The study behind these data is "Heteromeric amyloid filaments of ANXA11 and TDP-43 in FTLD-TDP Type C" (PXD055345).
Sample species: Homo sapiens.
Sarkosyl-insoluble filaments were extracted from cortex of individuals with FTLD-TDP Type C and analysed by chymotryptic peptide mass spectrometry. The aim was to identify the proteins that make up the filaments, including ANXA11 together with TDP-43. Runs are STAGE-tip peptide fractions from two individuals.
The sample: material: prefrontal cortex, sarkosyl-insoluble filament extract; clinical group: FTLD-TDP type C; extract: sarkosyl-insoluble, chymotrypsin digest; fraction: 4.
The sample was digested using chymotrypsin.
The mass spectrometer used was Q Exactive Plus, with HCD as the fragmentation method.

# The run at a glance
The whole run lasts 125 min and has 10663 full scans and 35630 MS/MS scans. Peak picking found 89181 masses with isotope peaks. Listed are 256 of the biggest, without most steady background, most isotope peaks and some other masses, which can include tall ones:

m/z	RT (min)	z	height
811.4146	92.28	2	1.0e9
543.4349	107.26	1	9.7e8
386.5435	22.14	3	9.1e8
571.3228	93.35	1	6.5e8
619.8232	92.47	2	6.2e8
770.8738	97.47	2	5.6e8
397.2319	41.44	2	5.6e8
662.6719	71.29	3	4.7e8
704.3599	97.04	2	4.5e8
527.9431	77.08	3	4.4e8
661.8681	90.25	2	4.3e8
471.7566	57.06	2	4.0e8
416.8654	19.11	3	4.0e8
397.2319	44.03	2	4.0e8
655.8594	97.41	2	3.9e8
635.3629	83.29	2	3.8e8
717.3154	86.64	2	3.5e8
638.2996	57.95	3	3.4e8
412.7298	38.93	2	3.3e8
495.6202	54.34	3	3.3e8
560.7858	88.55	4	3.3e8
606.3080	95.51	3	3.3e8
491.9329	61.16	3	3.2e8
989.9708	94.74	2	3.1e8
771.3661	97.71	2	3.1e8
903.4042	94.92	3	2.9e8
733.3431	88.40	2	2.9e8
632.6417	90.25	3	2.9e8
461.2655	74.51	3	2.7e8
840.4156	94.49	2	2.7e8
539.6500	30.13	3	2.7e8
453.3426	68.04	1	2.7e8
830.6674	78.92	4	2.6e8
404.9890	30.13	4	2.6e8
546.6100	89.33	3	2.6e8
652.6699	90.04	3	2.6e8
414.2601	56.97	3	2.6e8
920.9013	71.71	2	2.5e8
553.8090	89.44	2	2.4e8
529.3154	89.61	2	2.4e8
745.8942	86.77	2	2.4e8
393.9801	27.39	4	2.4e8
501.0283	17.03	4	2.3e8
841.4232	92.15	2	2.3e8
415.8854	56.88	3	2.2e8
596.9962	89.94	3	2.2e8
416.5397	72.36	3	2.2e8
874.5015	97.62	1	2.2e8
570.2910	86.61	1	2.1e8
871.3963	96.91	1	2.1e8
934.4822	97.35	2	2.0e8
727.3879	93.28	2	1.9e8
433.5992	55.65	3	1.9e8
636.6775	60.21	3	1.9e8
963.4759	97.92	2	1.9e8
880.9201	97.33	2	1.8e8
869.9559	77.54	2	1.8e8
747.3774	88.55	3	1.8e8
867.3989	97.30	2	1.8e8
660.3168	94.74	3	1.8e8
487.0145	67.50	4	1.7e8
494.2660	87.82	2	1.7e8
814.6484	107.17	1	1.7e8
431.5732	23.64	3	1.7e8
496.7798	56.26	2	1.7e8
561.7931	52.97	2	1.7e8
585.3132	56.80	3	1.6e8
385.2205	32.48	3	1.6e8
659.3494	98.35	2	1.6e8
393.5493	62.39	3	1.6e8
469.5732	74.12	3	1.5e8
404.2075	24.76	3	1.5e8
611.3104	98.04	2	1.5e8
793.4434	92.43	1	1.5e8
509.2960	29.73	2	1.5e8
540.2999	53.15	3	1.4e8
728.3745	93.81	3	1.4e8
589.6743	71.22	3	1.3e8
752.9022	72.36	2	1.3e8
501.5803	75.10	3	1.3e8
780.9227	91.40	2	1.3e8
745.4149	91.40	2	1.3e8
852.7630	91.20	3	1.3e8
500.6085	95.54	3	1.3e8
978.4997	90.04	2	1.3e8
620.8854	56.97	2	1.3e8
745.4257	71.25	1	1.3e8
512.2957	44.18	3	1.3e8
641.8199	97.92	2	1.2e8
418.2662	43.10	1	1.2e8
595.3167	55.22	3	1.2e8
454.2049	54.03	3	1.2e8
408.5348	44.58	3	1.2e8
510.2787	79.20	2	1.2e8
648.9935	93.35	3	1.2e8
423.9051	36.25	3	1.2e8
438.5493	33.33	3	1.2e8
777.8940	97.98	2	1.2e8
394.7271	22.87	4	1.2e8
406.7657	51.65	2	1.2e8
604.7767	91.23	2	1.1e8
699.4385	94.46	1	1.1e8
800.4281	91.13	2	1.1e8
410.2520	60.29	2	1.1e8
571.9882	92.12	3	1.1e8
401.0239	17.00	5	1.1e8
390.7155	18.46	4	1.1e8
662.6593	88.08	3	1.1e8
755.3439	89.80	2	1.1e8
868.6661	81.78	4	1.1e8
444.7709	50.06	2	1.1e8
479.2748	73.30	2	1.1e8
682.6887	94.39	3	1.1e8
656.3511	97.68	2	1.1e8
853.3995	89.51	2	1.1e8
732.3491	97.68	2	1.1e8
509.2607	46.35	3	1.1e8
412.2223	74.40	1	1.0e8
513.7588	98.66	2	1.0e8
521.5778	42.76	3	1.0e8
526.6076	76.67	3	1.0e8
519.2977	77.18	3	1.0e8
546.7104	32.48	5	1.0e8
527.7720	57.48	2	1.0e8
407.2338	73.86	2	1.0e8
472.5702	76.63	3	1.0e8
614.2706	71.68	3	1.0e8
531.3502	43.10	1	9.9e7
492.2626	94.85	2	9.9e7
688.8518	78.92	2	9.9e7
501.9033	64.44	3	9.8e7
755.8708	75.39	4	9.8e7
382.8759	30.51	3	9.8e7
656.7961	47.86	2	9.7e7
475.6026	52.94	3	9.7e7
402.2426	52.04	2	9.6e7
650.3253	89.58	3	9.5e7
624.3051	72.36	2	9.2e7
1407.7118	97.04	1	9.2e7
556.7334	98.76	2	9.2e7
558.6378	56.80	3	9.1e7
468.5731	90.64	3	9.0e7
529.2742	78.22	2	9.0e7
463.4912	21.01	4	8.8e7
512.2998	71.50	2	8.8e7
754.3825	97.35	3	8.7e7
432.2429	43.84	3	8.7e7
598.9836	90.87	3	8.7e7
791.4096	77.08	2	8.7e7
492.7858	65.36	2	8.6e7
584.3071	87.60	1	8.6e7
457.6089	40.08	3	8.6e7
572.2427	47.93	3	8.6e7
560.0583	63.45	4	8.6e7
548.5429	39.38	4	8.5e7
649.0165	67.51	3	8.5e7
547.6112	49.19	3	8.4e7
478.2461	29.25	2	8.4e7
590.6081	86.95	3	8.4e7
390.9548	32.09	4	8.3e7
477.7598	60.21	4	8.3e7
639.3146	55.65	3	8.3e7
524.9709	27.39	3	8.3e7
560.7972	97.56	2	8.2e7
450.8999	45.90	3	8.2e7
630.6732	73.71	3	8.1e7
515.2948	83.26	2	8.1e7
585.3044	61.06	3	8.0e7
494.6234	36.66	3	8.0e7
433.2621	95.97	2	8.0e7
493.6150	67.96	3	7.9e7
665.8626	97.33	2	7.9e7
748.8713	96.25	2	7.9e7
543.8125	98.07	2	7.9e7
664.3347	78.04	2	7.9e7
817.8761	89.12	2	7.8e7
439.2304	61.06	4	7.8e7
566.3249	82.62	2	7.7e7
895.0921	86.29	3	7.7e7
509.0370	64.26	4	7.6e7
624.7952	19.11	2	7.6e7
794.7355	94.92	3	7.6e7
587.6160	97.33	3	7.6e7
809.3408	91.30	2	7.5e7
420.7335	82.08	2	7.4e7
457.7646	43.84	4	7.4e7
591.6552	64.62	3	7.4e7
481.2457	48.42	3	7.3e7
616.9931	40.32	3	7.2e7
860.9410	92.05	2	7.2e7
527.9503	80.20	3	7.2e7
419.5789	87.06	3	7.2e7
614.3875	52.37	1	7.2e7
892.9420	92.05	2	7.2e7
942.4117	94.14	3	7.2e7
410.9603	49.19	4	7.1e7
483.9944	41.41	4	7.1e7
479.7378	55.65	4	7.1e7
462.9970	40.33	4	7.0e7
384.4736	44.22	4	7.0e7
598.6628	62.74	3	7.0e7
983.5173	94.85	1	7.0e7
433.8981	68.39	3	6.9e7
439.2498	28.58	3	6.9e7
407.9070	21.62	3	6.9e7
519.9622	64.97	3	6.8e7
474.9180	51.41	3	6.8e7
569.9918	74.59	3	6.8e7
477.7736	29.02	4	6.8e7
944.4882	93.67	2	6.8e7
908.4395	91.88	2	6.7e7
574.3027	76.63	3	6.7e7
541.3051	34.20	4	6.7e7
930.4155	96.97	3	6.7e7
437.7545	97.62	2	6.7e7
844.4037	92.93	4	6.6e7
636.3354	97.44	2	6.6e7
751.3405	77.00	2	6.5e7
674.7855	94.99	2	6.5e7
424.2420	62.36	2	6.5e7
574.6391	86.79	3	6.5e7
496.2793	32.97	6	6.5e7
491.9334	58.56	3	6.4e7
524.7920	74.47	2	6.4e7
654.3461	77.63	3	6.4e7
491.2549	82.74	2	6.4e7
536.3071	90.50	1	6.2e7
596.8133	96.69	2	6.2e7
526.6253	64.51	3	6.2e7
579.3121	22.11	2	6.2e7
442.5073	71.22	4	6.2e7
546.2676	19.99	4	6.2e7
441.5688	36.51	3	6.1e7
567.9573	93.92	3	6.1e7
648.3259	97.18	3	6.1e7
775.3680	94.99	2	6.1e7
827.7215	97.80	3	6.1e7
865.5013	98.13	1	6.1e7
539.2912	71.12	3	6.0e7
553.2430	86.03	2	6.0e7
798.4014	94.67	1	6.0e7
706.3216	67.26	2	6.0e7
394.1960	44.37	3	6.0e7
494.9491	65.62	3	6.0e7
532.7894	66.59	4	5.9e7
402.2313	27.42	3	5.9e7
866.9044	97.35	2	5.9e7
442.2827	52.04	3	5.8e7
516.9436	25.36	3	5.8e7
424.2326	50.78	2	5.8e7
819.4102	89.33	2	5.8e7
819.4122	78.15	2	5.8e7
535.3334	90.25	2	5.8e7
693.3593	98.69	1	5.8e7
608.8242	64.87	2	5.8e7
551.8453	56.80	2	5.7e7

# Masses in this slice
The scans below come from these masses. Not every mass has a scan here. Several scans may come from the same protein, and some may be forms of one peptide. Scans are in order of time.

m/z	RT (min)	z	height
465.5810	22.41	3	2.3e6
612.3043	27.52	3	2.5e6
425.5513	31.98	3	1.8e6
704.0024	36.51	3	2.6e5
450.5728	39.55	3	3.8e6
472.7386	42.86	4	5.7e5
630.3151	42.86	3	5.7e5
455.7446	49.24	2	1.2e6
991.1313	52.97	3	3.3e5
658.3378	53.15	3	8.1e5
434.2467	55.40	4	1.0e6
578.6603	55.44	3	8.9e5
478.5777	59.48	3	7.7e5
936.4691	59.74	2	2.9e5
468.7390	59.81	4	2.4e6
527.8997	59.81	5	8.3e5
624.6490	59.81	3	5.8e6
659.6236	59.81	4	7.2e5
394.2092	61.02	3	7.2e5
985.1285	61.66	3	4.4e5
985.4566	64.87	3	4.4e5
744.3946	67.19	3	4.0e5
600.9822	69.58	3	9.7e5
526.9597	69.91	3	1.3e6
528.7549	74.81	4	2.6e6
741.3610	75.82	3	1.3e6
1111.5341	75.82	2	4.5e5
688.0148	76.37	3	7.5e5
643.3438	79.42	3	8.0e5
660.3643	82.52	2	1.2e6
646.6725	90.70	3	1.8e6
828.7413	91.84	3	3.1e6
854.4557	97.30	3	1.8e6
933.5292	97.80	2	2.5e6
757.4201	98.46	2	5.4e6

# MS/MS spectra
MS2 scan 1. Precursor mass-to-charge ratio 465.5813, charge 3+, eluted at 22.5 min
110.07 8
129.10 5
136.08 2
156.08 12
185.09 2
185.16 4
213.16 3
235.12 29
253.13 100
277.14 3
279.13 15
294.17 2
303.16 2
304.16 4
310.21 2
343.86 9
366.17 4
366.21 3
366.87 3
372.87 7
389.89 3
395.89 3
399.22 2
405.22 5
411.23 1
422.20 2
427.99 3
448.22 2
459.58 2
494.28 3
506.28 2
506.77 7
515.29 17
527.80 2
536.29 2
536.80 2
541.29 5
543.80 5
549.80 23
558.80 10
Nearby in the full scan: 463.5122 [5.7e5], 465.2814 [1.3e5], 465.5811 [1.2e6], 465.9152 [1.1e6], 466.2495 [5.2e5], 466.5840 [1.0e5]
Candidates:
1. RRPRPPGPDSPY, 0.40
From: SH3 and multiple ankyrin repeat domains protein 3 (SHANK3, Q9BYB0), if the peptide is right
Annotated peaks: y2 (279.13), y3 (366.17), b9++ (515.29), b10++ (558.80), b9-H2O++ (506.28), b9-NH3++ (506.77), b10-H2O++ (549.80), p-H2O+++ (459.58), immonium Y (136.08)

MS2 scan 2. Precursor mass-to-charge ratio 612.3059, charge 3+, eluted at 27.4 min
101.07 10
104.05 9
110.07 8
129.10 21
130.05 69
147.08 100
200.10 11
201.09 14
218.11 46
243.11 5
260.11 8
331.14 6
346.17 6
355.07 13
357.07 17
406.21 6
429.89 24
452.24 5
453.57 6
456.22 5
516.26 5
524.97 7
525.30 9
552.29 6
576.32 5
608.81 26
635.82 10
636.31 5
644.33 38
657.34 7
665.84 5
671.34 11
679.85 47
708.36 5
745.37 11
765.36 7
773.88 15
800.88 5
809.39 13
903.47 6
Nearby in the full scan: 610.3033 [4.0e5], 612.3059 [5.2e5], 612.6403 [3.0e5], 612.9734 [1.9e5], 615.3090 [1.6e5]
Candidates:
1. KNPHVQQAAQNAAMGAAQ, 0.99
From: Secretory carrier-associated membrane protein 5 (SCAMP5, Q8TAC9)
Annotated peaks: y1 (147.08), y2 (218.11), y4 (346.17), b5 (576.32), b8 (903.47), b8++ (452.24), b11++ (608.81), b12++ (644.33), b13++ (679.85), b14++ (745.37), b15++ (773.88), b16++ (809.39), y1-NH3 (130.05), y2-H2O (200.10), y2-NH3 (201.09), b12-NH3++ (635.82), b13-NH3++ (671.34), b15-NH3++ (765.36), b16-NH3++ (800.88), int(QN) (243.11), int(AMG) (260.11), int(AAMG) (331.14), immonium Q (101.07), immonium M (104.05), immonium H (110.07)

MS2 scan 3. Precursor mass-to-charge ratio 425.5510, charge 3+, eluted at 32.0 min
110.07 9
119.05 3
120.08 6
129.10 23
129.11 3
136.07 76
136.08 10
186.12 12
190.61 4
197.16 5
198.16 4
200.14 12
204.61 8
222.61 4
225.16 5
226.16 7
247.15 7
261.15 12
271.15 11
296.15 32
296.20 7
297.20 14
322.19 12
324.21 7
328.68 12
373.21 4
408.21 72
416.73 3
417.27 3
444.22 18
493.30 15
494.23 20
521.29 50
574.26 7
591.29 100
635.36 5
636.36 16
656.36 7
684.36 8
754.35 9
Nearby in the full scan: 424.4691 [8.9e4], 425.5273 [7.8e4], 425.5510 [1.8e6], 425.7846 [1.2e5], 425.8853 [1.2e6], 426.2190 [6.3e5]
Candidates:
1. NRHIYPGDRF, 0.99
From: Histone deacetylase 11 (HDAC11, Q96DB2)
Annotated peaks: y2 (322.19), y4 (494.23), y5 (591.29), y5++ (296.15), y6 (754.35), b2 (271.15), b3 (408.21), b3++ (204.61), b4 (521.29), b4++ (261.15), b5 (684.36), y5-NH3 (574.26), a4 (493.30), a5 (656.36), immonium H (110.07), immonium F (120.08)

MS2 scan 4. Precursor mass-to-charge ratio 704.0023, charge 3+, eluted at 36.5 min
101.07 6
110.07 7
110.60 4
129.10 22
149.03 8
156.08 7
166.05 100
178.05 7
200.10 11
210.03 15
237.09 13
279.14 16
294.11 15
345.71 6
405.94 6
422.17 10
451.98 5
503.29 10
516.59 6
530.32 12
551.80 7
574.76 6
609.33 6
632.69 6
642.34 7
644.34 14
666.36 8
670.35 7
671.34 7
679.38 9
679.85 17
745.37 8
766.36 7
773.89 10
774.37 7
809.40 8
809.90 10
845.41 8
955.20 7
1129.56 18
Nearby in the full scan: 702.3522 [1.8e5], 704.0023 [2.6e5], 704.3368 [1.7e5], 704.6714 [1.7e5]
Relative to scan 2, this peptide measures about 275.09 Da heavier. Recurring here: scan 2's b12++, b13++, b14++, b15++ and b16++. Moved by the same mass: that scan's y1 to 422.17 (y4 here).
Candidates:
1. KNPHVQQAAQNAAMGAAQGAM[Oxidation], 0.99
From: Secretory carrier-associated membrane protein 5 (SCAMP5, Q8TAC9)
Annotated peaks: y1 (166.05), y2 (237.09), y3 (294.11), y4 (422.17), b10++ (551.80), b12++ (644.34), b13++ (679.85), b14++ (745.37), b15++ (773.89), b16++ (809.40), b13-NH3++ (671.34), int(QA) (200.10), immonium Q (101.07), immonium H (110.07), b16++ isotope (809.90)

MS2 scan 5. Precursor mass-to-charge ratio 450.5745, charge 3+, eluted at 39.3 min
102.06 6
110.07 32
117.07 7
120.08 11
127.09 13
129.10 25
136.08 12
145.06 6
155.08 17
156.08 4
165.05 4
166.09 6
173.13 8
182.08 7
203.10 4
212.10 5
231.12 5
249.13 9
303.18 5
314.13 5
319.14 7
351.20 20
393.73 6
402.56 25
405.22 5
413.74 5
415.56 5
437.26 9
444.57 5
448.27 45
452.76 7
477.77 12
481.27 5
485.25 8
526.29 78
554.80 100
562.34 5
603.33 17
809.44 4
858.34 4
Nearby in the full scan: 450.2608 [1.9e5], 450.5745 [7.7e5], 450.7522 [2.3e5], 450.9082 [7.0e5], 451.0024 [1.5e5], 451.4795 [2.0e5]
Candidates:
1. SGPGPGAPGPRRPF, 0.90
From: SH3 and multiple ankyrin repeat domains protein 3 (SHANK3, Q9BYB0)
Annotated peaks: y1 (166.09), y7++ (413.74), y9++ (477.77), y10++ (526.29), y11++ (554.80), y12++ (603.33), y12+++ (402.56), b2 (145.06), y7-NH3 (809.44), y7-NH3++ (405.22), a2 (117.07), p-H2O+++ (444.57), int(GP-CO) (127.09), int(GP) (155.08), int(GPG) (212.10), immonium F (120.08)

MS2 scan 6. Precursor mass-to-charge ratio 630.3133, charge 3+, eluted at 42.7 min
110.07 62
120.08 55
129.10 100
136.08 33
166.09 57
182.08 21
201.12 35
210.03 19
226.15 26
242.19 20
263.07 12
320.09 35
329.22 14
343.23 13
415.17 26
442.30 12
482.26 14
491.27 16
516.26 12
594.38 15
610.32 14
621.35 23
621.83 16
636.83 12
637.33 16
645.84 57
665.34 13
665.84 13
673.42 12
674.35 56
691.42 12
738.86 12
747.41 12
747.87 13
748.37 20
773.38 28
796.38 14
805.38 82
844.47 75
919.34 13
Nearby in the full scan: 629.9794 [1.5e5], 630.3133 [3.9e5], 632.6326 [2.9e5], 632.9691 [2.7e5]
Candidates:
1. KLSPKHPESNTAGM[Oxidation]DIF via the M+1 peak, 0.99
From: Chloride intracellular channel protein 4 (CLIC4, Q9Y696)
Annotated peaks: y1 (166.09), b2 (242.19), b3 (329.22), b6 (691.42), b11++ (610.32), b12++ (645.84), b13++ (674.35), b14++ (747.87), b15++ (805.38), b6-H2O (673.42), b12-H2O++ (636.83), b12-NH3++ (637.33), b13-H2O++ (665.34), b13-NH3++ (665.84), b14-H2O++ (738.86), b15-H2O++ (796.38), int(LS) (201.12), int(PK) (226.15), int(M[Oxidation]D) (263.07), int(GM[Oxidation]D) (320.09), immonium H (110.07), immonium F (120.08), b14++ isotope (748.37)

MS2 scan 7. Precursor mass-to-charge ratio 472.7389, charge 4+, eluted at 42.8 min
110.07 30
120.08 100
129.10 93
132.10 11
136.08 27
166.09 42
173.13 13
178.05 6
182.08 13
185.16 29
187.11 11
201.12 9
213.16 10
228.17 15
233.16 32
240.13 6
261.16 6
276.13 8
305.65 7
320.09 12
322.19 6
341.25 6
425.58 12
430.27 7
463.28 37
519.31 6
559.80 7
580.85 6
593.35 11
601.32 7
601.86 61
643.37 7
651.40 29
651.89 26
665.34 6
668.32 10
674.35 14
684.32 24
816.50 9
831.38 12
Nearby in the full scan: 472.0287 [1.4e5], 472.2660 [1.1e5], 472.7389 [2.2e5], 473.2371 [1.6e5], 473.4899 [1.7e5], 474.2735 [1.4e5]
Candidates:
1. KLSPKHPESNTAGM[Oxidation]DIF, 0.60
From: Chloride intracellular channel protein 4 (CLIC4, Q9Y696), if the peptide is right
Annotated peaks: y1 (166.09), b10++ (559.80), b13++ (674.35), y2-H2O (261.16), b11-H2O++ (601.32), b13-H2O++ (665.34), int(GM[Oxidation]D) (320.09), immonium H (110.07), immonium F (120.08)

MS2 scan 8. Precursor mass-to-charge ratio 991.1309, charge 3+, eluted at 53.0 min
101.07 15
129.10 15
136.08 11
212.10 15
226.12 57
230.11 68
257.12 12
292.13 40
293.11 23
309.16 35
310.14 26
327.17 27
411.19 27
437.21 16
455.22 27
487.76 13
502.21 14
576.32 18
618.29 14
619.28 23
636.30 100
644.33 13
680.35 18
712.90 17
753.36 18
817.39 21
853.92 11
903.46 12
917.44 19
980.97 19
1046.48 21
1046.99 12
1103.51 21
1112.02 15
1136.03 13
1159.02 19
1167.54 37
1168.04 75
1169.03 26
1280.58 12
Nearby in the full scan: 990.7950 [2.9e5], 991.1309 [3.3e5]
Candidates:
1. KNPHVQQAAQNAAM[Oxidation]GAAQGAMNQPQTQY via the M+2 peak, 0.90
From: Secretory carrier-associated membrane protein 5 (SCAMP5, Q8TAC9)
Annotated peaks: y2 (310.14), y3 (411.19), y5 (636.30), b5 (576.32), b8 (903.46), b9++ (487.76), b12++ (644.33), b14++ (753.36), b16++ (817.39), b20++ (980.97), b21++ (1046.48), b22++ (1103.51), b23++ (1167.54), y2-H2O (292.13), y2-NH3 (293.11), y5-H2O (618.29), y5-NH3 (619.28), b2-NH3 (226.12), b23-NH3++ (1159.02), int(NP) (212.10), int(QT) (230.11), int(QQ) (257.12), int(PQT-H2O) (309.16), int(PQT) (327.17), int(QPQT) (455.22), immonium Q (101.07), immonium Y (136.08), b23++ isotope (1168.04)

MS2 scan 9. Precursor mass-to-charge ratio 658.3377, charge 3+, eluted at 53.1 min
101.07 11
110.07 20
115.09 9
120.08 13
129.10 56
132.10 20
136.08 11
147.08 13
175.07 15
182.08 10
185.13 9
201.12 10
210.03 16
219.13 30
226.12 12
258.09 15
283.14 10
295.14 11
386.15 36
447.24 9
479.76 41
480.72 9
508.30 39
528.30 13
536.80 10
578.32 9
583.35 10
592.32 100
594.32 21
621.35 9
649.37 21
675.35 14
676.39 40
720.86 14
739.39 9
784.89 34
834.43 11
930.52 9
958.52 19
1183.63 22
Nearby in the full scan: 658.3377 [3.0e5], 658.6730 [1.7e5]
Candidates:
1. RTLHPAPNAPQPC[Carbamidomethyl]QVSSL, 0.99
From: 1-phosphatidylinositol 4,5-bisphosphate phosphodiesterase delta-3 (PLCD3, Q8N3E9)
Annotated peaks: y1 (132.10), y2 (219.13), b4 (508.30), b6 (676.39), b9 (958.52), b9++ (479.76), b10++ (528.30), b11 (1183.63), b11++ (592.32), b13++ (720.86), b14++ (784.89), b15++ (834.43), y2-H2O (201.12), a9 (930.52), int(SS-CO) (147.08), int(SS) (175.07), int(PQ) (226.12), int(PC[Carbamidomethyl]) (258.09), int(QPC[Carbamidomethyl]) (386.15), immonium Q (101.07), immonium H (110.07)

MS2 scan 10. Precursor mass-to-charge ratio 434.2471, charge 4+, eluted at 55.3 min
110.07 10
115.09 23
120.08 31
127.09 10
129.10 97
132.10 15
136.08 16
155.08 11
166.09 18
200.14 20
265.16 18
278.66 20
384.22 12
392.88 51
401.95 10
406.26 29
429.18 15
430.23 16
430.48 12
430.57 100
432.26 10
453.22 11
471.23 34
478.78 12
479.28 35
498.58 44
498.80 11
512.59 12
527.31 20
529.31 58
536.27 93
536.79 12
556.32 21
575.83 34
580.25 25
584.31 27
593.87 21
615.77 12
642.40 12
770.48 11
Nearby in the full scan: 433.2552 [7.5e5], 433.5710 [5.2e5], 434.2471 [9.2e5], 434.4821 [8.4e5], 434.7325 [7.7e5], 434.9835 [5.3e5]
Candidates:
1. ERQGLPGPEKLPGSLR, 0.99
From: SH3 and multiple ankyrin repeat domains protein 3 (SHANK3, Q9BYB0)
Annotated peaks: y4 (432.26), y5 (529.31), y5++ (265.16), y6 (642.40), y7 (770.48), y9++ (498.80), y10++ (527.31), y11++ (575.83), y11+++ (384.22), b4 (471.23), b5 (584.31), b4-H2O (453.22), a5 (556.32)

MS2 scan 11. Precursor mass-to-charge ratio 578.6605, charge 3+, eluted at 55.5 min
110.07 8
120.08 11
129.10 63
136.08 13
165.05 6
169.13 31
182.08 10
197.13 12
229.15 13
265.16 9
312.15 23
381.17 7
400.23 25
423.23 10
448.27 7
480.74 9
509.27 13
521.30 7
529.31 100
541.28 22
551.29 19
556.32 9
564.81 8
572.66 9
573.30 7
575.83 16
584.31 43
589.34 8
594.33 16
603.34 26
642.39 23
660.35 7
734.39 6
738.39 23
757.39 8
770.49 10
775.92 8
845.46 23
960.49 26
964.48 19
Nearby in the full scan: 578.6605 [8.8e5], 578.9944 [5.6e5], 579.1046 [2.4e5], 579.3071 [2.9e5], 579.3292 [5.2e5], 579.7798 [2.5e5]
Same neutral mass as scan 10, at another charge and at about the same time. Shared peaks include scan 10's b5, y5, y5++, y6, y7 and y11++.
Candidates:
1. ERQGLPGPEKLPGSLR, 0.90
From: SH3 and multiple ankyrin repeat domains protein 3 (SHANK3, Q9BYB0)
Annotated peaks: y5 (529.31), y5++ (265.16), y6 (642.39), y7 (770.49), y11++ (575.83), b5 (584.31), b7 (738.39), b9 (964.48), b11++ (603.34), b11-H2O++ (594.33), a5 (556.32), p-H2O+++ (572.66), int(PGPE) (381.17), int(PGPEK) (509.27)

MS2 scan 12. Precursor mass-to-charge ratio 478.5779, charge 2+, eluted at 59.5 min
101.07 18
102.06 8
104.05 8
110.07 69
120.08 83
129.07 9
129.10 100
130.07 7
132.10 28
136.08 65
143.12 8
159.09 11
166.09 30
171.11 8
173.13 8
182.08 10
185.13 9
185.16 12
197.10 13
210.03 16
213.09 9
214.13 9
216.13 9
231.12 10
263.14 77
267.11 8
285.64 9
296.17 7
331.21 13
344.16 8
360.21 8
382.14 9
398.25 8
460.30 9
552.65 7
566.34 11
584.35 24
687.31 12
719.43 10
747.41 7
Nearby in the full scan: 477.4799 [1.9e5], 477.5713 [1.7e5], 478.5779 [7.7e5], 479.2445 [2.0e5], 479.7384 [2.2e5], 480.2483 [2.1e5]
Candidates: unassigned

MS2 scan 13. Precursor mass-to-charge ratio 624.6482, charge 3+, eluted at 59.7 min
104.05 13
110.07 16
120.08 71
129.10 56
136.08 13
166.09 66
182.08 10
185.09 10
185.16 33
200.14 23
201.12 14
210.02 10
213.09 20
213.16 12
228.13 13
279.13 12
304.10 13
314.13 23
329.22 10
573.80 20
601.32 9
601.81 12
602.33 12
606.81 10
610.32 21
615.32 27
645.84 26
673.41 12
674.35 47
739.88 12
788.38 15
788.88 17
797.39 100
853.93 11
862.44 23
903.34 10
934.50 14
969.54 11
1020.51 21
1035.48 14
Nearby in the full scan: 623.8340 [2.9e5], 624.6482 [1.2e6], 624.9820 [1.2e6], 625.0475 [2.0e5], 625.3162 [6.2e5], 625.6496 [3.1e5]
Candidates:
1. KLSPKHPESNTAGMDIF, 0.90
From: Chloride intracellular channel protein 4 (CLIC4, Q9Y696)
Annotated peaks: y1 (166.09), b3 (329.22), b11++ (610.32), b12++ (645.84), b13++ (674.35), b14++ (739.88), b15++ (797.39), b16++ (853.93), b6-H2O (673.41), b11-H2O++ (601.32), b11-NH3++ (601.81), b15-H2O++ (788.38), b15-NH3++ (788.88), int(SP) (185.09), int(LS) (201.12), int(GMD) (304.10), int(PES) (314.13), immonium M (104.05), immonium H (110.07), immonium F (120.08)

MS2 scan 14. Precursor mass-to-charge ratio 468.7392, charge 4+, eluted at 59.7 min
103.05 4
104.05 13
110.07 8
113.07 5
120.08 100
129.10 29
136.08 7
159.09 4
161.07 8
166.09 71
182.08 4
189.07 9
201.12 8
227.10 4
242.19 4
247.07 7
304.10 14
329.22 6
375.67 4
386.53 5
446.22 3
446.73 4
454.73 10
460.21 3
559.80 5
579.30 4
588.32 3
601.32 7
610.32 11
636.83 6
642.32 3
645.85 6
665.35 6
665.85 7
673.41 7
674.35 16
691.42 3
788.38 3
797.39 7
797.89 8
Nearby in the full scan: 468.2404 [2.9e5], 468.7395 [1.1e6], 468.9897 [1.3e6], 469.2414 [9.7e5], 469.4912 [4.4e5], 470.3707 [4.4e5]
Same neutral mass as scan 13, in a different charge state and at about the same time. Recurring here: that scan's b3, b11++, b12++, b13++, b15++ and y1.
Candidates:
1. KLSPKHPESNTAGMDIF, 0.99
From: Chloride intracellular channel protein 4 (CLIC4, Q9Y696)
Annotated peaks: y1 (166.09), b2 (242.19), b3 (329.22), b6 (691.42), b10++ (559.80), b11++ (610.32), b12++ (645.85), b13++ (674.35), b15++ (797.39), b6-H2O (673.41), b11-H2O++ (601.32), b13-H2O++ (665.35), b13-NH3++ (665.85), b15-H2O++ (788.38), int(GM-CO) (161.07), int(GM) (189.07), int(LS) (201.12), int(PE) (227.10), int(MD) (247.07), int(GMD) (304.10), immonium M (104.05), immonium H (110.07), immonium F (120.08), b15++ isotope (797.89)

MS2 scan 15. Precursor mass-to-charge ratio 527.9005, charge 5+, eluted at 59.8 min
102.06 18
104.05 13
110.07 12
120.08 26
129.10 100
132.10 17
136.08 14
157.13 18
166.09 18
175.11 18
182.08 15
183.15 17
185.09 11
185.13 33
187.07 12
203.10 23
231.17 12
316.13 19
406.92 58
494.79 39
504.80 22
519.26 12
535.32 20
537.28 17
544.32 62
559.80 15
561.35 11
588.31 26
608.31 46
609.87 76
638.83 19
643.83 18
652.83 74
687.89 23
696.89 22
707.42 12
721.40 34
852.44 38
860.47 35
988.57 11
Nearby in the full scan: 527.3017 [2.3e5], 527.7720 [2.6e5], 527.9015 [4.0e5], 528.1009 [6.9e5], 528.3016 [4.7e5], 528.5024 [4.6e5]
Candidates:
1. IAVKAHSPQGEGEIPLHRGEAVKVL, 0.90
From: SH3 and multiple ankyrin repeat domains protein 3 (SHANK3, Q9BYB0)
Annotated peaks: y1 (132.10), y2 (231.17), y9++ (504.80), y11++ (609.87), y11+++ (406.92), b2 (185.13), b7 (707.42), b11++ (559.80), b12++ (588.31), b13++ (652.83), b13-H2O++ (643.83), a2 (157.13), immonium E (102.06), immonium H (110.07)

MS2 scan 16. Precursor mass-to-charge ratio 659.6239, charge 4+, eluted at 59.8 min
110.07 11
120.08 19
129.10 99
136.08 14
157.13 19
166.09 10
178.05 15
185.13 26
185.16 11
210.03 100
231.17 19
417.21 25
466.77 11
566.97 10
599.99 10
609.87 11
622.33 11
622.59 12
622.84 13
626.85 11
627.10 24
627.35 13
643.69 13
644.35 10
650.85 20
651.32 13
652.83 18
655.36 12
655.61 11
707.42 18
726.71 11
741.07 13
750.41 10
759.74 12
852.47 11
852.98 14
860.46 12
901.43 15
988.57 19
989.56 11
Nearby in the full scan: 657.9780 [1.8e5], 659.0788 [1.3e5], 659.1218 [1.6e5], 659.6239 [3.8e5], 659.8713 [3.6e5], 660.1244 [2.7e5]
The same neutral mass as scan 15, in a different charge state and at about the same time. The peaks in common include that scan's b2, b7, b13++, y2 and y11++.
Candidates:
1. IAVKAHSPQGEGEIPLHRGEAVKVL, 0.90
From: SH3 and multiple ankyrin repeat domains protein 3 (SHANK3, Q9BYB0)
Annotated peaks: y2 (231.17), y11++ (609.87), y16++ (852.47), y18+++ (643.69), b2 (185.13), b7 (707.42), b9++ (466.77), b10 (989.56), b13++ (652.83), b21+++ (726.71), b22+++ (759.74), a2 (157.13), p-NH3++++ (655.36), immonium H (110.07), p-NH3++++ isotope (655.61), y16++ isotope (852.98)

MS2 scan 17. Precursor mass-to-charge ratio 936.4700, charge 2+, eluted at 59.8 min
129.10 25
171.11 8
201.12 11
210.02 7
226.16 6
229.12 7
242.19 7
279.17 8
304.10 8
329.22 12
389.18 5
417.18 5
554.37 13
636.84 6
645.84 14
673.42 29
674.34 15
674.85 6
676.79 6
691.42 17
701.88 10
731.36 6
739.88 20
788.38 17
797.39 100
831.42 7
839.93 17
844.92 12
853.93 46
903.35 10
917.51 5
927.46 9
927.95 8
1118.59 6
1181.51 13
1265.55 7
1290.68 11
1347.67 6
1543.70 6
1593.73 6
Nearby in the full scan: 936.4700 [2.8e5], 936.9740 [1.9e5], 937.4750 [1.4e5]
Same neutral mass as scan 14, at another charge and at about the same time. Shared peaks include that scan's b2, b3, b6, b12++ and b15++.
Candidates:
1. KLSPKHPESNTAGMDIF, 0.99
From: Chloride intracellular channel protein 4 (CLIC4, Q9Y696)
Annotated peaks: y2 (279.17), y11 (1181.51), b2 (242.19), b3 (329.22), b5 (554.37), b6 (691.42), b10 (1118.59), b12 (1290.68), b12++ (645.84), b14++ (739.88), b15++ (797.39), b16++ (853.93), b6-H2O (673.42), b12-H2O++ (636.84), b14-NH3++ (731.36), b15-H2O++ (788.38), b16-H2O++ (844.92), p-H2O++ (927.46), p-NH3++ (927.95), int(LS) (201.12), int(PK) (226.16), int(DI) (229.12), int(GMD) (304.10), int(GMDI) (417.18)

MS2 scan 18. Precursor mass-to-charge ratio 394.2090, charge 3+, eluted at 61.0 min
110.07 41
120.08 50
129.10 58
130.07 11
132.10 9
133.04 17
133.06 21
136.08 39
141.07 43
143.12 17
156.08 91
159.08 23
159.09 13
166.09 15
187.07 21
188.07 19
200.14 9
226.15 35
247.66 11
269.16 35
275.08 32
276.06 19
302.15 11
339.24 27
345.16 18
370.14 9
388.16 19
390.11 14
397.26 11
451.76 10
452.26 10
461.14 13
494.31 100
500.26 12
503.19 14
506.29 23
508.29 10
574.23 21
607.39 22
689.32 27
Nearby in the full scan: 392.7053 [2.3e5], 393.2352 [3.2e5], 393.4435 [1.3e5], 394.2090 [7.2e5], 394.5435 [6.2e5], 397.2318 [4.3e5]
Candidates:
1. ADC[Carbamidomethyl]NLLPKLH, 0.99
From: Chloride intracellular channel protein 4 (CLIC4, Q9Y696) (or a close relative)
Annotated peaks: y1 (156.08), y2 (269.16), y3 (397.26), y4 (494.31), y4++ (247.66), y5 (607.39), b2 (187.07), b4 (461.14), b5 (574.23), a2 (159.08), int(LPK) (339.24), int(C[Carbamidomethyl]NL) (388.16), int(DC[Carbamidomethyl]N) (390.11), int(DC[Carbamidomethyl]NL) (503.19), immonium H (110.07), immonium C(cam) (133.04)

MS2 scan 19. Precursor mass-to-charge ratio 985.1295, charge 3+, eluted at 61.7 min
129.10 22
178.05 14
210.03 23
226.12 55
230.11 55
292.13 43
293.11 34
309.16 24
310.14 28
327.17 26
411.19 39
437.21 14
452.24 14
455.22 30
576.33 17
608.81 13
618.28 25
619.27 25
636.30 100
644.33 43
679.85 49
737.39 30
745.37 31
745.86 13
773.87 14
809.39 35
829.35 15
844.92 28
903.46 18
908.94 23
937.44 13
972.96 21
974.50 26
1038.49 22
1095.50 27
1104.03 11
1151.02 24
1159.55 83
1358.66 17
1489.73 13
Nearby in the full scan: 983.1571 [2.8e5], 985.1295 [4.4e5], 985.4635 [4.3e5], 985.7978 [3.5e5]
Relative to scan 2, the neutral mass is about 1118.47 Da heavier. Recurring here: that scan's b8, b8++, b11++, b12++, b13++, b14++, b15++ and b16++.
Candidates:
1. KNPHVQQAAQNAAMGAAQGAMNQPQTQY, 0.99
From: Secretory carrier-associated membrane protein 5 (SCAMP5, Q8TAC9)
Annotated peaks: y2 (310.14), y3 (411.19), y5 (636.30), b5 (576.33), b8 (903.46), b8++ (452.24), b11++ (608.81), b12++ (644.33), b13++ (679.85), b14 (1489.73), b14++ (745.37), b15++ (773.87), b16++ (809.39), b17++ (844.92), b18++ (908.94), b19++ (937.44), b20++ (972.96), b21++ (1038.49), b22++ (1095.50), b23++ (1159.55), y2-H2O (292.13), y2-NH3 (293.11), y5-H2O (618.28), y5-NH3 (619.27), b2-NH3 (226.12), b23-NH3++ (1151.02), int(QT) (230.11), int(PQT-H2O) (309.16), int(PQT) (327.17), int(QPQT) (455.22)

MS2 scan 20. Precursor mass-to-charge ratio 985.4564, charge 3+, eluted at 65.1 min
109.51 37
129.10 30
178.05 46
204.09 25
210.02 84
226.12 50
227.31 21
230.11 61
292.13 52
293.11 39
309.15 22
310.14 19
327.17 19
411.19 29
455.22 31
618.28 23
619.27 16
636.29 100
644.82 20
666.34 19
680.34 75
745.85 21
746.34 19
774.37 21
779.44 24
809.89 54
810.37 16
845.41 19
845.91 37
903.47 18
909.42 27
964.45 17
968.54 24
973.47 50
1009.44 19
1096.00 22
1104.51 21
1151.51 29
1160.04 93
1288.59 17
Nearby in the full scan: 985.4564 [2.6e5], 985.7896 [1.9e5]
Compared with scan 19, this peptide measures about 0.98 Da heavier. The peaks in common include scan 19's b8, y2, y3 and y5. Moved by the same mass, divided by the ion's charge: that scan's b12++ to 644.82, b13++ to 680.34, b14++ to 745.85, b15++ to 774.37, b16++ to 809.89.
Candidates:
1. KNPHVQQAAQN[Deamidated]AAMGAAQGAMNQPQTQY, 0.60
2. KNPHVQQAAQ[Deamidated]NAAMGAAQGAMNQPQTQY, 0.20
From: Secretory carrier-associated membrane protein 5 (SCAMP5, Q8TAC9), if the peptide is right
Annotated peaks, taking the likeliest candidate: y2 (310.14), y3 (411.19), y5 (636.29), y8 (1009.44), b8 (903.47), b12++ (644.82), b13++ (680.34), b14++ (745.85), b15++ (774.37), b16++ (809.89), b17++ (845.41), b20++ (973.47), b22++ (1096.00), b23++ (1160.04), y2-H2O (292.13), y2-NH3 (293.11), y5-H2O (618.28), y5-NH3 (619.27), y6-H2O (746.34), b2-NH3 (226.12), b20-H2O++ (964.45), b23-NH3++ (1151.51), int(QT) (230.11), int(PQT-H2O) (309.15), int(PQT) (327.17), int(QPQT) (455.22), b17++ isotope (845.91)

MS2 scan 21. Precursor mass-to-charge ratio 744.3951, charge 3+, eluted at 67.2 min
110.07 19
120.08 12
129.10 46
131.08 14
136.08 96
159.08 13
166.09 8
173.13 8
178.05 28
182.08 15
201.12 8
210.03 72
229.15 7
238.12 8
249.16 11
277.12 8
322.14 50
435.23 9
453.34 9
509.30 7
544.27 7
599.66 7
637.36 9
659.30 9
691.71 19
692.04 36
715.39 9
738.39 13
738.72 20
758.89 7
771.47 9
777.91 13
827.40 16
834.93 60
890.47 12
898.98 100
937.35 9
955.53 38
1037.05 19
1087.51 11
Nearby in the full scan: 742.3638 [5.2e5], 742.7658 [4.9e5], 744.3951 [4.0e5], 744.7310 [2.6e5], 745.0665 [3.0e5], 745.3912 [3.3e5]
Candidates:
1. SAYIKNSRPEANEALERGLL, 0.90
From: Chloride intracellular channel protein 4 (CLIC4, Q9Y696)
Annotated peaks: y7 (771.47), y14++ (777.91), y15++ (834.93), y16++ (898.98), y17++ (955.53), y17+++ (637.36), y18++ (1037.05), y18+++ (691.71), y19+++ (715.39), b2 (159.08), b3 (322.14), b4 (435.23), y16-NH3++ (890.47), a2 (131.08), p-H2O+++ (738.39), p-NH3+++ (738.72), immonium Y (136.08), y18+++ isotope (692.04)

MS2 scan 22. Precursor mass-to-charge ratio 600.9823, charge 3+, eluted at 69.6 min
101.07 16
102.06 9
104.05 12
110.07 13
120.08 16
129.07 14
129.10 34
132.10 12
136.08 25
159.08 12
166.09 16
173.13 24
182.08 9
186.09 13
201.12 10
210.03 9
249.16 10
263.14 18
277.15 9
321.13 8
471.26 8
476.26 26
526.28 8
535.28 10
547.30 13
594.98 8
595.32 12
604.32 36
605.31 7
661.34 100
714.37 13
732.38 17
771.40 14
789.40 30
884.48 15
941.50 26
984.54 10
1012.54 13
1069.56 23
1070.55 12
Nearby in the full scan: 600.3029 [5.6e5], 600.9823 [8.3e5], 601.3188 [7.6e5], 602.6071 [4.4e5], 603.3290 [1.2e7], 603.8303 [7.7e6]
Candidates:
1. SLERVEGLGAGAGGAGRPF, 0.99
From: SH3 and multiple ankyrin repeat domains protein 3 (SHANK3, Q9BYB0)
Annotated peaks: y1 (166.09), y2 (263.14), y4 (476.26), y5 (547.30), y6 (604.32), y7 (661.34), y8 (732.38), y9 (789.40), b2 (201.12), b6 (714.37), b7 (771.40), b8 (884.48), b9 (941.50), b9++ (471.26), b10 (1012.54), b11 (1069.56), b11++ (535.28), b11-H2O++ (526.28), a2 (173.13), a10 (984.54), p-H2O+++ (594.98), int(GA-CO) (101.07), int(GA) (129.07), int(GAG) (186.09), immonium E (102.06), immonium F (120.08), p-H2O+++ isotope (595.32)

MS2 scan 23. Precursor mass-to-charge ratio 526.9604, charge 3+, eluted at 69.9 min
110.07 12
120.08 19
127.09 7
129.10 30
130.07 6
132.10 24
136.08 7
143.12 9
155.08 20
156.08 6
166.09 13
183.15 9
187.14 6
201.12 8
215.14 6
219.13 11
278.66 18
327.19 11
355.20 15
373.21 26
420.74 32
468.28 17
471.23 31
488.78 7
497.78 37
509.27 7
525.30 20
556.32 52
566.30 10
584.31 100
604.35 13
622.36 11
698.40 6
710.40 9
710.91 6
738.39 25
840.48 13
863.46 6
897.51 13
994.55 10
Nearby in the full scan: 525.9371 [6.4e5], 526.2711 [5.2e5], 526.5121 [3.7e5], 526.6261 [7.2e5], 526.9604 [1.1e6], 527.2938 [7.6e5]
Candidates:
1. ERQGLPGPEKLPGSL via the M+1 peak, 0.99
From: SH3 and multiple ankyrin repeat domains protein 3 (SHANK3, Q9BYB0)
Annotated peaks: y1 (132.10), y2 (219.13), y4 (373.21), y8 (840.48), y8++ (420.74), y9 (897.51), y10 (994.55), y10++ (497.78), b4 (471.23), b5 (584.31), b7 (738.39), y2-H2O (201.12), y4-H2O (355.20), y5-H2O (468.28), y10-H2O++ (488.78), b5-H2O (566.30), a5 (556.32), a7 (710.40), int(PG-CO) (127.09), int(PG) (155.08), int(PGPEKL) (622.36)

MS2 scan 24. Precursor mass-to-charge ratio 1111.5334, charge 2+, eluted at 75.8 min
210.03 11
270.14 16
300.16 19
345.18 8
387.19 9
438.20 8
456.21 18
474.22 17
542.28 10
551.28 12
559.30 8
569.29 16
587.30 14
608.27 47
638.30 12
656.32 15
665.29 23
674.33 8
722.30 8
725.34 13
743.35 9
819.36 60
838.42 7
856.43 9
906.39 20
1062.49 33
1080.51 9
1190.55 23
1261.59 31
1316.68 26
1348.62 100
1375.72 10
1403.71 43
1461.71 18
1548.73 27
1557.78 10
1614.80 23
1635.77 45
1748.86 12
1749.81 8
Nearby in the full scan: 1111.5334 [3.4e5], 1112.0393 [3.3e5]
Candidates:
1. SSLGELSSISAQRSPGGPGGGASY, 0.99
From: SH3 and multiple ankyrin repeat domains protein 3 (SHANK3, Q9BYB0)
Annotated peaks: y7 (608.27), y8 (665.29), y9 (722.30), y10 (819.36), y11 (906.39), y12 (1062.49), y13 (1190.55), y14 (1261.59), y15 (1348.62), y16 (1461.71), y17 (1548.73), y18 (1635.77), y19 (1748.86), b4 (345.18), b5 (474.22), b6 (587.30), b7 (674.33), b13 (1316.68), b14 (1403.71), b16 (1557.78), b17 (1614.80), b18++ (856.43), b3-H2O (270.14), b5-H2O (456.21), b6-H2O (569.29), b7-H2O (656.32), b8-H2O (743.35), a14 (1375.72), int(LGE) (300.16), int(SLGE) (387.19)

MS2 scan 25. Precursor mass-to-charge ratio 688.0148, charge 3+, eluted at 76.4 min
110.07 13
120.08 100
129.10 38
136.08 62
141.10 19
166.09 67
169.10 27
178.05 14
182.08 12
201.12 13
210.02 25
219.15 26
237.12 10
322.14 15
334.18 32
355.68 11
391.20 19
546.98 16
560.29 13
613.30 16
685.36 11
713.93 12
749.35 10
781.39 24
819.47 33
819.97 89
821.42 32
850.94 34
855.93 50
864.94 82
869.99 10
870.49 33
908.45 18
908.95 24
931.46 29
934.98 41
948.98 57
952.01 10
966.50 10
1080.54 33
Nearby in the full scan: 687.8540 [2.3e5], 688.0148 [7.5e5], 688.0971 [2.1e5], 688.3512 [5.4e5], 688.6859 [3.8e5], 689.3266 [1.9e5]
Candidates:
1. FVDVQARDPERGSLASPAF, 0.90
From: SH3 and multiple ankyrin repeat domains protein 3 (SHANK3, Q9BYB0)
Annotated peaks: y1 (166.09), y2 (237.12), y3 (334.18), y16++ (850.94), y17++ (908.45), b8 (931.46), b15++ (821.42), b16++ (864.94), b18++ (948.98), b16-H2O++ (855.93), a2 (219.15), int(PA-CO) (141.10), int(PA) (169.10), int(SL) (201.12), immonium F (120.08), y17++ isotope (908.95)

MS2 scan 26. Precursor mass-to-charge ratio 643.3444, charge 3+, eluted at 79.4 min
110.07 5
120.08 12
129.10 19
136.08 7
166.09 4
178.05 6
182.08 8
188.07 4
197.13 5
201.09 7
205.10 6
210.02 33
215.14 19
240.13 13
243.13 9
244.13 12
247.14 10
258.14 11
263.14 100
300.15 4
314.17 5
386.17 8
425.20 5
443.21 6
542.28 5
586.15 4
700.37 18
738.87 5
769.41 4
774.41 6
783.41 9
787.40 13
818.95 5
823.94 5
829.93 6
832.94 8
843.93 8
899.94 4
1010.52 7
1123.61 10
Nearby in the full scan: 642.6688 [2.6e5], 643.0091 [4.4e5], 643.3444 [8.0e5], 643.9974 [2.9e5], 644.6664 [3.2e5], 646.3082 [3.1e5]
Candidates:
1. ELAEVIKTHKDSDVVPF via the M+1 peak, 0.90
From: SH3 and multiple ankyrin repeat domains protein 3 (SHANK3, Q9BYB0)
Annotated peaks: y1 (166.09), y2 (263.14), b2 (243.13), b3 (314.17), b4 (443.21), b5 (542.28), b14++ (783.41), b15++ (832.94), b4-H2O (425.20), b14-H2O++ (774.41), b15-H2O++ (823.94), a2 (215.14), int(VP) (197.13), int(AE) (201.09), int(KD) (244.13), int(AEV) (300.15), immonium H (110.07), immonium F (120.08)

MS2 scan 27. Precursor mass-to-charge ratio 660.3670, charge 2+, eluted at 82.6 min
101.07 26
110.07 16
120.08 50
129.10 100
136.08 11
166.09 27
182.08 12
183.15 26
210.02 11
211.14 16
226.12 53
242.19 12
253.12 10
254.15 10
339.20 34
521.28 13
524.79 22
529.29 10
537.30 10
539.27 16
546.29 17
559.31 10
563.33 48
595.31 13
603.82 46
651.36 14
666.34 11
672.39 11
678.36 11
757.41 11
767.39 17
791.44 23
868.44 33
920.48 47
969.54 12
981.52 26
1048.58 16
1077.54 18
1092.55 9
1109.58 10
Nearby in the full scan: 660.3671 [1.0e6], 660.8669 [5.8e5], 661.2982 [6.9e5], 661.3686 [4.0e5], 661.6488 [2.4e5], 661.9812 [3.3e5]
Candidates:
1. LPQLTTEKVGSF, 0.90
From: Short/branched chain specific acyl-CoA dehydrogenase, mitochondrial (ACADSB, P45954)
Annotated peaks: y1 (166.09), y2 (253.12), y5 (537.30), y6 (666.34), y7 (767.39), y8 (868.44), y9 (981.52), y10 (1109.58), y11++ (603.82), b2 (211.14), b3 (339.20), y10-NH3 (1092.55), y10-H2O++ (546.29), y11-NH3++ (595.31), a2 (183.15), p-H2O++ (651.36), int(PQ) (226.12), immonium Q (101.07), immonium F (120.08)

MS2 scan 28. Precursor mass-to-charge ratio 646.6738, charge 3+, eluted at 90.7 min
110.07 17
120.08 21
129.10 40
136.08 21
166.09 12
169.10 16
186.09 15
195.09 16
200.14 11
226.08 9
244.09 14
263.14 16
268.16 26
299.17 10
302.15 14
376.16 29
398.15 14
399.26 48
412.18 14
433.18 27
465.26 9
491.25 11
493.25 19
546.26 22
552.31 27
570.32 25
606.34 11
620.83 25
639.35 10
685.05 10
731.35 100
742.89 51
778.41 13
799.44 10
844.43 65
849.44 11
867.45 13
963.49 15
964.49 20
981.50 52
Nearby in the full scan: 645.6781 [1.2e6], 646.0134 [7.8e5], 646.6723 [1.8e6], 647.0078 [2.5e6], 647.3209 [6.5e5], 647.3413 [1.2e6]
Candidates:
1. ENVKVPEANILGQIGHGY, 0.99
From: Short/branched chain specific acyl-CoA dehydrogenase, mitochondrial (ACADSB, P45954)
Annotated peaks: y3 (376.16), y4 (433.18), y5 (546.26), y7 (731.35), y8 (844.43), b2 (244.09), b5 (570.32), b8 (867.45), b9 (981.50), b9++ (491.25), b2-H2O (226.08), b5-H2O (552.31), b7-H2O (778.41), b8-H2O (849.44), b9-H2O (963.49), int(AN) (186.09), int(GH) (195.09), int(ANI) (299.17), int(PEAN) (412.18), immonium H (110.07), immonium Y (136.08)

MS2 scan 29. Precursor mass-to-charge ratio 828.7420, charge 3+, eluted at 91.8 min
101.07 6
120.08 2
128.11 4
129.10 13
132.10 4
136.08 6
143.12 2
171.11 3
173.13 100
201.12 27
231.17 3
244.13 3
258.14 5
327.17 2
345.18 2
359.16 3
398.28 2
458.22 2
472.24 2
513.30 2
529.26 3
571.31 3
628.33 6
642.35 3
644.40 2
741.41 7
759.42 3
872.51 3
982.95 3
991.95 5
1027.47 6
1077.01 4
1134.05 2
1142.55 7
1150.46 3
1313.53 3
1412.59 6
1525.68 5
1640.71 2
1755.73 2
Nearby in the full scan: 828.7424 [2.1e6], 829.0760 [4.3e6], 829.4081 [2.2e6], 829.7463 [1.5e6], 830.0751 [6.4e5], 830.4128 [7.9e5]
Candidates:
1. TVGSYDSLTSHSDYVIDDKVAVL, 0.90
From: SH3 and multiple ankyrin repeat domains protein 3 (SHANK3, Q9BYB0)
Annotated peaks: y1 (132.10), y2 (231.17), y6 (644.40), y7 (759.42), y8 (872.51), y21++ (1142.55), b2 (201.12), b3 (258.14), b4 (345.18), y7-H2O (741.41), b4-H2O (327.17), a2 (173.13), int(VA-CO) (143.12), int(VA) (171.11), int(DK) (244.13), int(DDK) (359.16), int(KVAV) (398.28), int(DDKV) (458.22), int(IDDK) (472.24), immonium Y (136.08)

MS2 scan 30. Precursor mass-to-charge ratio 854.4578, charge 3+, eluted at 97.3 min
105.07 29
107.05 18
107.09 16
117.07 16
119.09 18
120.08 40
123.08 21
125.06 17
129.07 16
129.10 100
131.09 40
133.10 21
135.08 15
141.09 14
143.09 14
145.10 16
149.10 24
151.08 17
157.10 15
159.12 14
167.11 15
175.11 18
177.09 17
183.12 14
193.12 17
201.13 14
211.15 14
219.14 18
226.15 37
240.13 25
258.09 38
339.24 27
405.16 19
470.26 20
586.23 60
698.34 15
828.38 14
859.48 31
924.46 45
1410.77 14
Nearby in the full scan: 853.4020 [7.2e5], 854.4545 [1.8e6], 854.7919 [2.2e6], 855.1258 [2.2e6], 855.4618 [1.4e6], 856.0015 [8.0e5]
Candidates:
1. [Acetyl]-AEKVNNFPPLPKFIPLKPC[Carbamidomethyl]FY, 0.60
From: Secretory carrier-associated membrane protein 5 (SCAMP5, Q8TAC9), if the peptide is right
Annotated peaks: y4 (586.23), y7 (924.46), b4 (470.26), b6 (698.34), b7-NH3 (828.38), b15-NH3++ (859.48), int(LPK) (339.24), int(PC[Carbamidomethyl]F) (405.16), immonium F (120.08)

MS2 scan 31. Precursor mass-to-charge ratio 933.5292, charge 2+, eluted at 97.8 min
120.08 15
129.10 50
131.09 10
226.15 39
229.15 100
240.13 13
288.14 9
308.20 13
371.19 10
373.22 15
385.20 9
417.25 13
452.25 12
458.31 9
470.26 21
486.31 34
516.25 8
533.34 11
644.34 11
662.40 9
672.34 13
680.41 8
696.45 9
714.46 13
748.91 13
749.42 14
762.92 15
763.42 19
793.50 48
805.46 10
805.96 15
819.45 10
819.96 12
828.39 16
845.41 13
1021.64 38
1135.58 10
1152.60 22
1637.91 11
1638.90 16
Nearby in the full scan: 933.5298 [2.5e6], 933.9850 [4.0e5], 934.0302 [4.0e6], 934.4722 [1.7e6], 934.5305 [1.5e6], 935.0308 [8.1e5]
Candidates:
1. [Acetyl]-AEKVNNFPPLPKFIPL, 0.90
From: Secretory carrier-associated membrane protein 5 (SCAMP5, Q8TAC9)
Annotated peaks: y2 (229.15), y6 (714.46), y9 (1021.64), b3 (371.19), b4 (470.26), b7 (845.41), b10 (1152.60), b13++ (762.92), b14 (1637.91), b14++ (819.45), b4-H2O (452.25), b7-NH3 (828.39), b10-NH3 (1135.58), int(PK) (226.15), int(PPL) (308.20), int(PKF) (373.22), int(LPKF) (486.31), int(PPLPK) (533.34), int(PPLPKF) (680.41), int(PLPKFI) (696.45), immonium F (120.08), b13++ isotope (763.42), b14++ isotope (819.96), b14 isotope (1638.90)

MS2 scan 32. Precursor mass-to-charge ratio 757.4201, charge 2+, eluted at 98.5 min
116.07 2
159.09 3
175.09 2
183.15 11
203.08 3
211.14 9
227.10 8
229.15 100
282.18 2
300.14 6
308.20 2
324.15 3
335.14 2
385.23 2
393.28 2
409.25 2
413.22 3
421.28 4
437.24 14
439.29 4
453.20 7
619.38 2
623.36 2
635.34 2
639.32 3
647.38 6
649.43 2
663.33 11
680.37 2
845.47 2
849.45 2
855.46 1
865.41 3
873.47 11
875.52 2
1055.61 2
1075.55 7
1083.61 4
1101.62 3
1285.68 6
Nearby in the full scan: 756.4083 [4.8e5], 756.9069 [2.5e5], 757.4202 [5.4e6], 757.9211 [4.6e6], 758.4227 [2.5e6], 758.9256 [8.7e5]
Candidates:
1. AMPLPEPEPLPLPL, 0.99
From: RNA-binding protein 42 (RBM42, Q9BTD8)
Annotated peaks: y2 (229.15), y4 (439.29), y6 (649.43), y8 (875.52), y10 (1101.62), b2 (203.08), b3 (300.14), b4 (413.22), b6 (639.32), b8 (865.41), b10 (1075.55), b12 (1285.68), y2-H2O (211.14), y4-H2O (421.28), y10-H2O (1083.61), a2 (175.09), a4 (385.23), int(PE) (227.10), int(PLP) (308.20), int(PEP) (324.15), int(PLPE) (437.24), int(PEPE) (453.20), int(PEPLPL) (647.38), int(PLPEPE) (663.33)

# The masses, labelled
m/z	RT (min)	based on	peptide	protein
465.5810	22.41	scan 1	RRPRPPGPDSPY (only a guess)	SHANK3, if the peptide is right
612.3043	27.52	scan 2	KNPHVQQAAQNAAMGAAQ	SCAMP5
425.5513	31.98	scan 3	NRHIYPGDRF	HDAC11
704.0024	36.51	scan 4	KNPHVQQAAQNAAMGAAQGAM[Oxidation]	SCAMP5
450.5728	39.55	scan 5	SGPGPGAPGPRRPF	SHANK3
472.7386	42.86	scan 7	KLSPKHPESNTAGM[Oxidation]DIF (uncertain)	CLIC4, if the peptide is right
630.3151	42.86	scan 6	KLSPKHPESNTAGM[Oxidation]DIF via the M+1 peak	CLIC4
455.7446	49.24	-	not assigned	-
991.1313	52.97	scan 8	KNPHVQQAAQNAAM[Oxidation]GAAQGAMNQPQTQY via the M+2 peak	SCAMP5
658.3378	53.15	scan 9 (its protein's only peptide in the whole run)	RTLHPAPNAPQPC[Carbamidomethyl]QVSSL	PLCD3 (rests on one peptide)
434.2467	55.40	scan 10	ERQGLPGPEKLPGSLR	SHANK3
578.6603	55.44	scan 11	ERQGLPGPEKLPGSLR	SHANK3
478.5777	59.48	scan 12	not assigned	-
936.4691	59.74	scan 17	KLSPKHPESNTAGMDIF	CLIC4
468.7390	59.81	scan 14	KLSPKHPESNTAGMDIF	CLIC4
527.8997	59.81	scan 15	IAVKAHSPQGEGEIPLHRGEAVKVL	SHANK3
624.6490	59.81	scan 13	KLSPKHPESNTAGMDIF	CLIC4
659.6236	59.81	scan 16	IAVKAHSPQGEGEIPLHRGEAVKVL	SHANK3
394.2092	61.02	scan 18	ADC[Carbamidomethyl]NLLPKLH	CLIC4 (or a close relative)
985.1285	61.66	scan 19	KNPHVQQAAQNAAMGAAQGAMNQPQTQY	SCAMP5
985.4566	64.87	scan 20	KNPHVQQAAQN[Deamidated]AAMGAAQGAMNQPQTQY (uncertain)	SCAMP5, if the peptide is right
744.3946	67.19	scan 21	SAYIKNSRPEANEALERGLL	CLIC4
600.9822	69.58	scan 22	SLERVEGLGAGAGGAGRPF	SHANK3
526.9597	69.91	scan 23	ERQGLPGPEKLPGSL via the M+1 peak	SHANK3
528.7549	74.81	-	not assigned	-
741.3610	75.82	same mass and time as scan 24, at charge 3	SSLGELSSISAQRSPGGPGGGASY	SHANK3
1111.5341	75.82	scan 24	SSLGELSSISAQRSPGGPGGGASY	SHANK3
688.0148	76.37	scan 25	FVDVQARDPERGSLASPAF	SHANK3
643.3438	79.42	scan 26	ELAEVIKTHKDSDVVPF via the M+1 peak	SHANK3
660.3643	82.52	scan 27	LPQLTTEKVGSF	ACADSB
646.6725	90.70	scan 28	ENVKVPEANILGQIGHGY	ACADSB
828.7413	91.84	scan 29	TVGSYDSLTSHSDYVIDDKVAVL	SHANK3
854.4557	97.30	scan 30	[Acetyl]-AEKVNNFPPLPKFIPLKPC[Carbamidomethyl]FY (uncertain)	SCAMP5, if the peptide is right
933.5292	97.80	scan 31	[Acetyl]-AEKVNNFPPLPKFIPL	SCAMP5
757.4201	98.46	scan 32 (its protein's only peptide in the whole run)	AMPLPEPEPLPLPL	RBM42 (rests on one peptide)

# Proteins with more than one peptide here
- Scans 2, 4, 8, 19 and 31: 4 peptides of Secretory carrier-associated membrane protein 5 (SCAMP5, Q8TAC9). These scans cover residues 2-17 and 196-223 of its 235 residues. Scans 20 and 30 may belong here too.
- Scans 5, 10, 11, 15, 16, 22, 23, 24, 25, 26 and 29: 9 peptides of SH3 and multiple ankyrin repeat domains protein 3 (SHANK3, Q9BYB0). These scans cover residues 405-421, 552-576, 627-649, 834-849, 1218-1236, 1613-1636, 1658-1676 and 1722-1735 of its 1806 residues. Scan 1 may belong here too.
- Scans 6, 13, 14, 17, 18 and 21: 3 peptides of Chloride intracellular channel protein 4 (CLIC4, Q9Y696). These scans cover residues 106-122, 126-145 and 187-196 of its 253 residues. 1 of the peptides could also come from a close relative. Scan 7 may belong here too.
- Scans 27 and 28: 2 peptides of Short/branched chain specific acyl-CoA dehydrogenase, mitochondrial (ACADSB, P45954). These scans cover residues 163-174 and 266-283 of its 432 residues.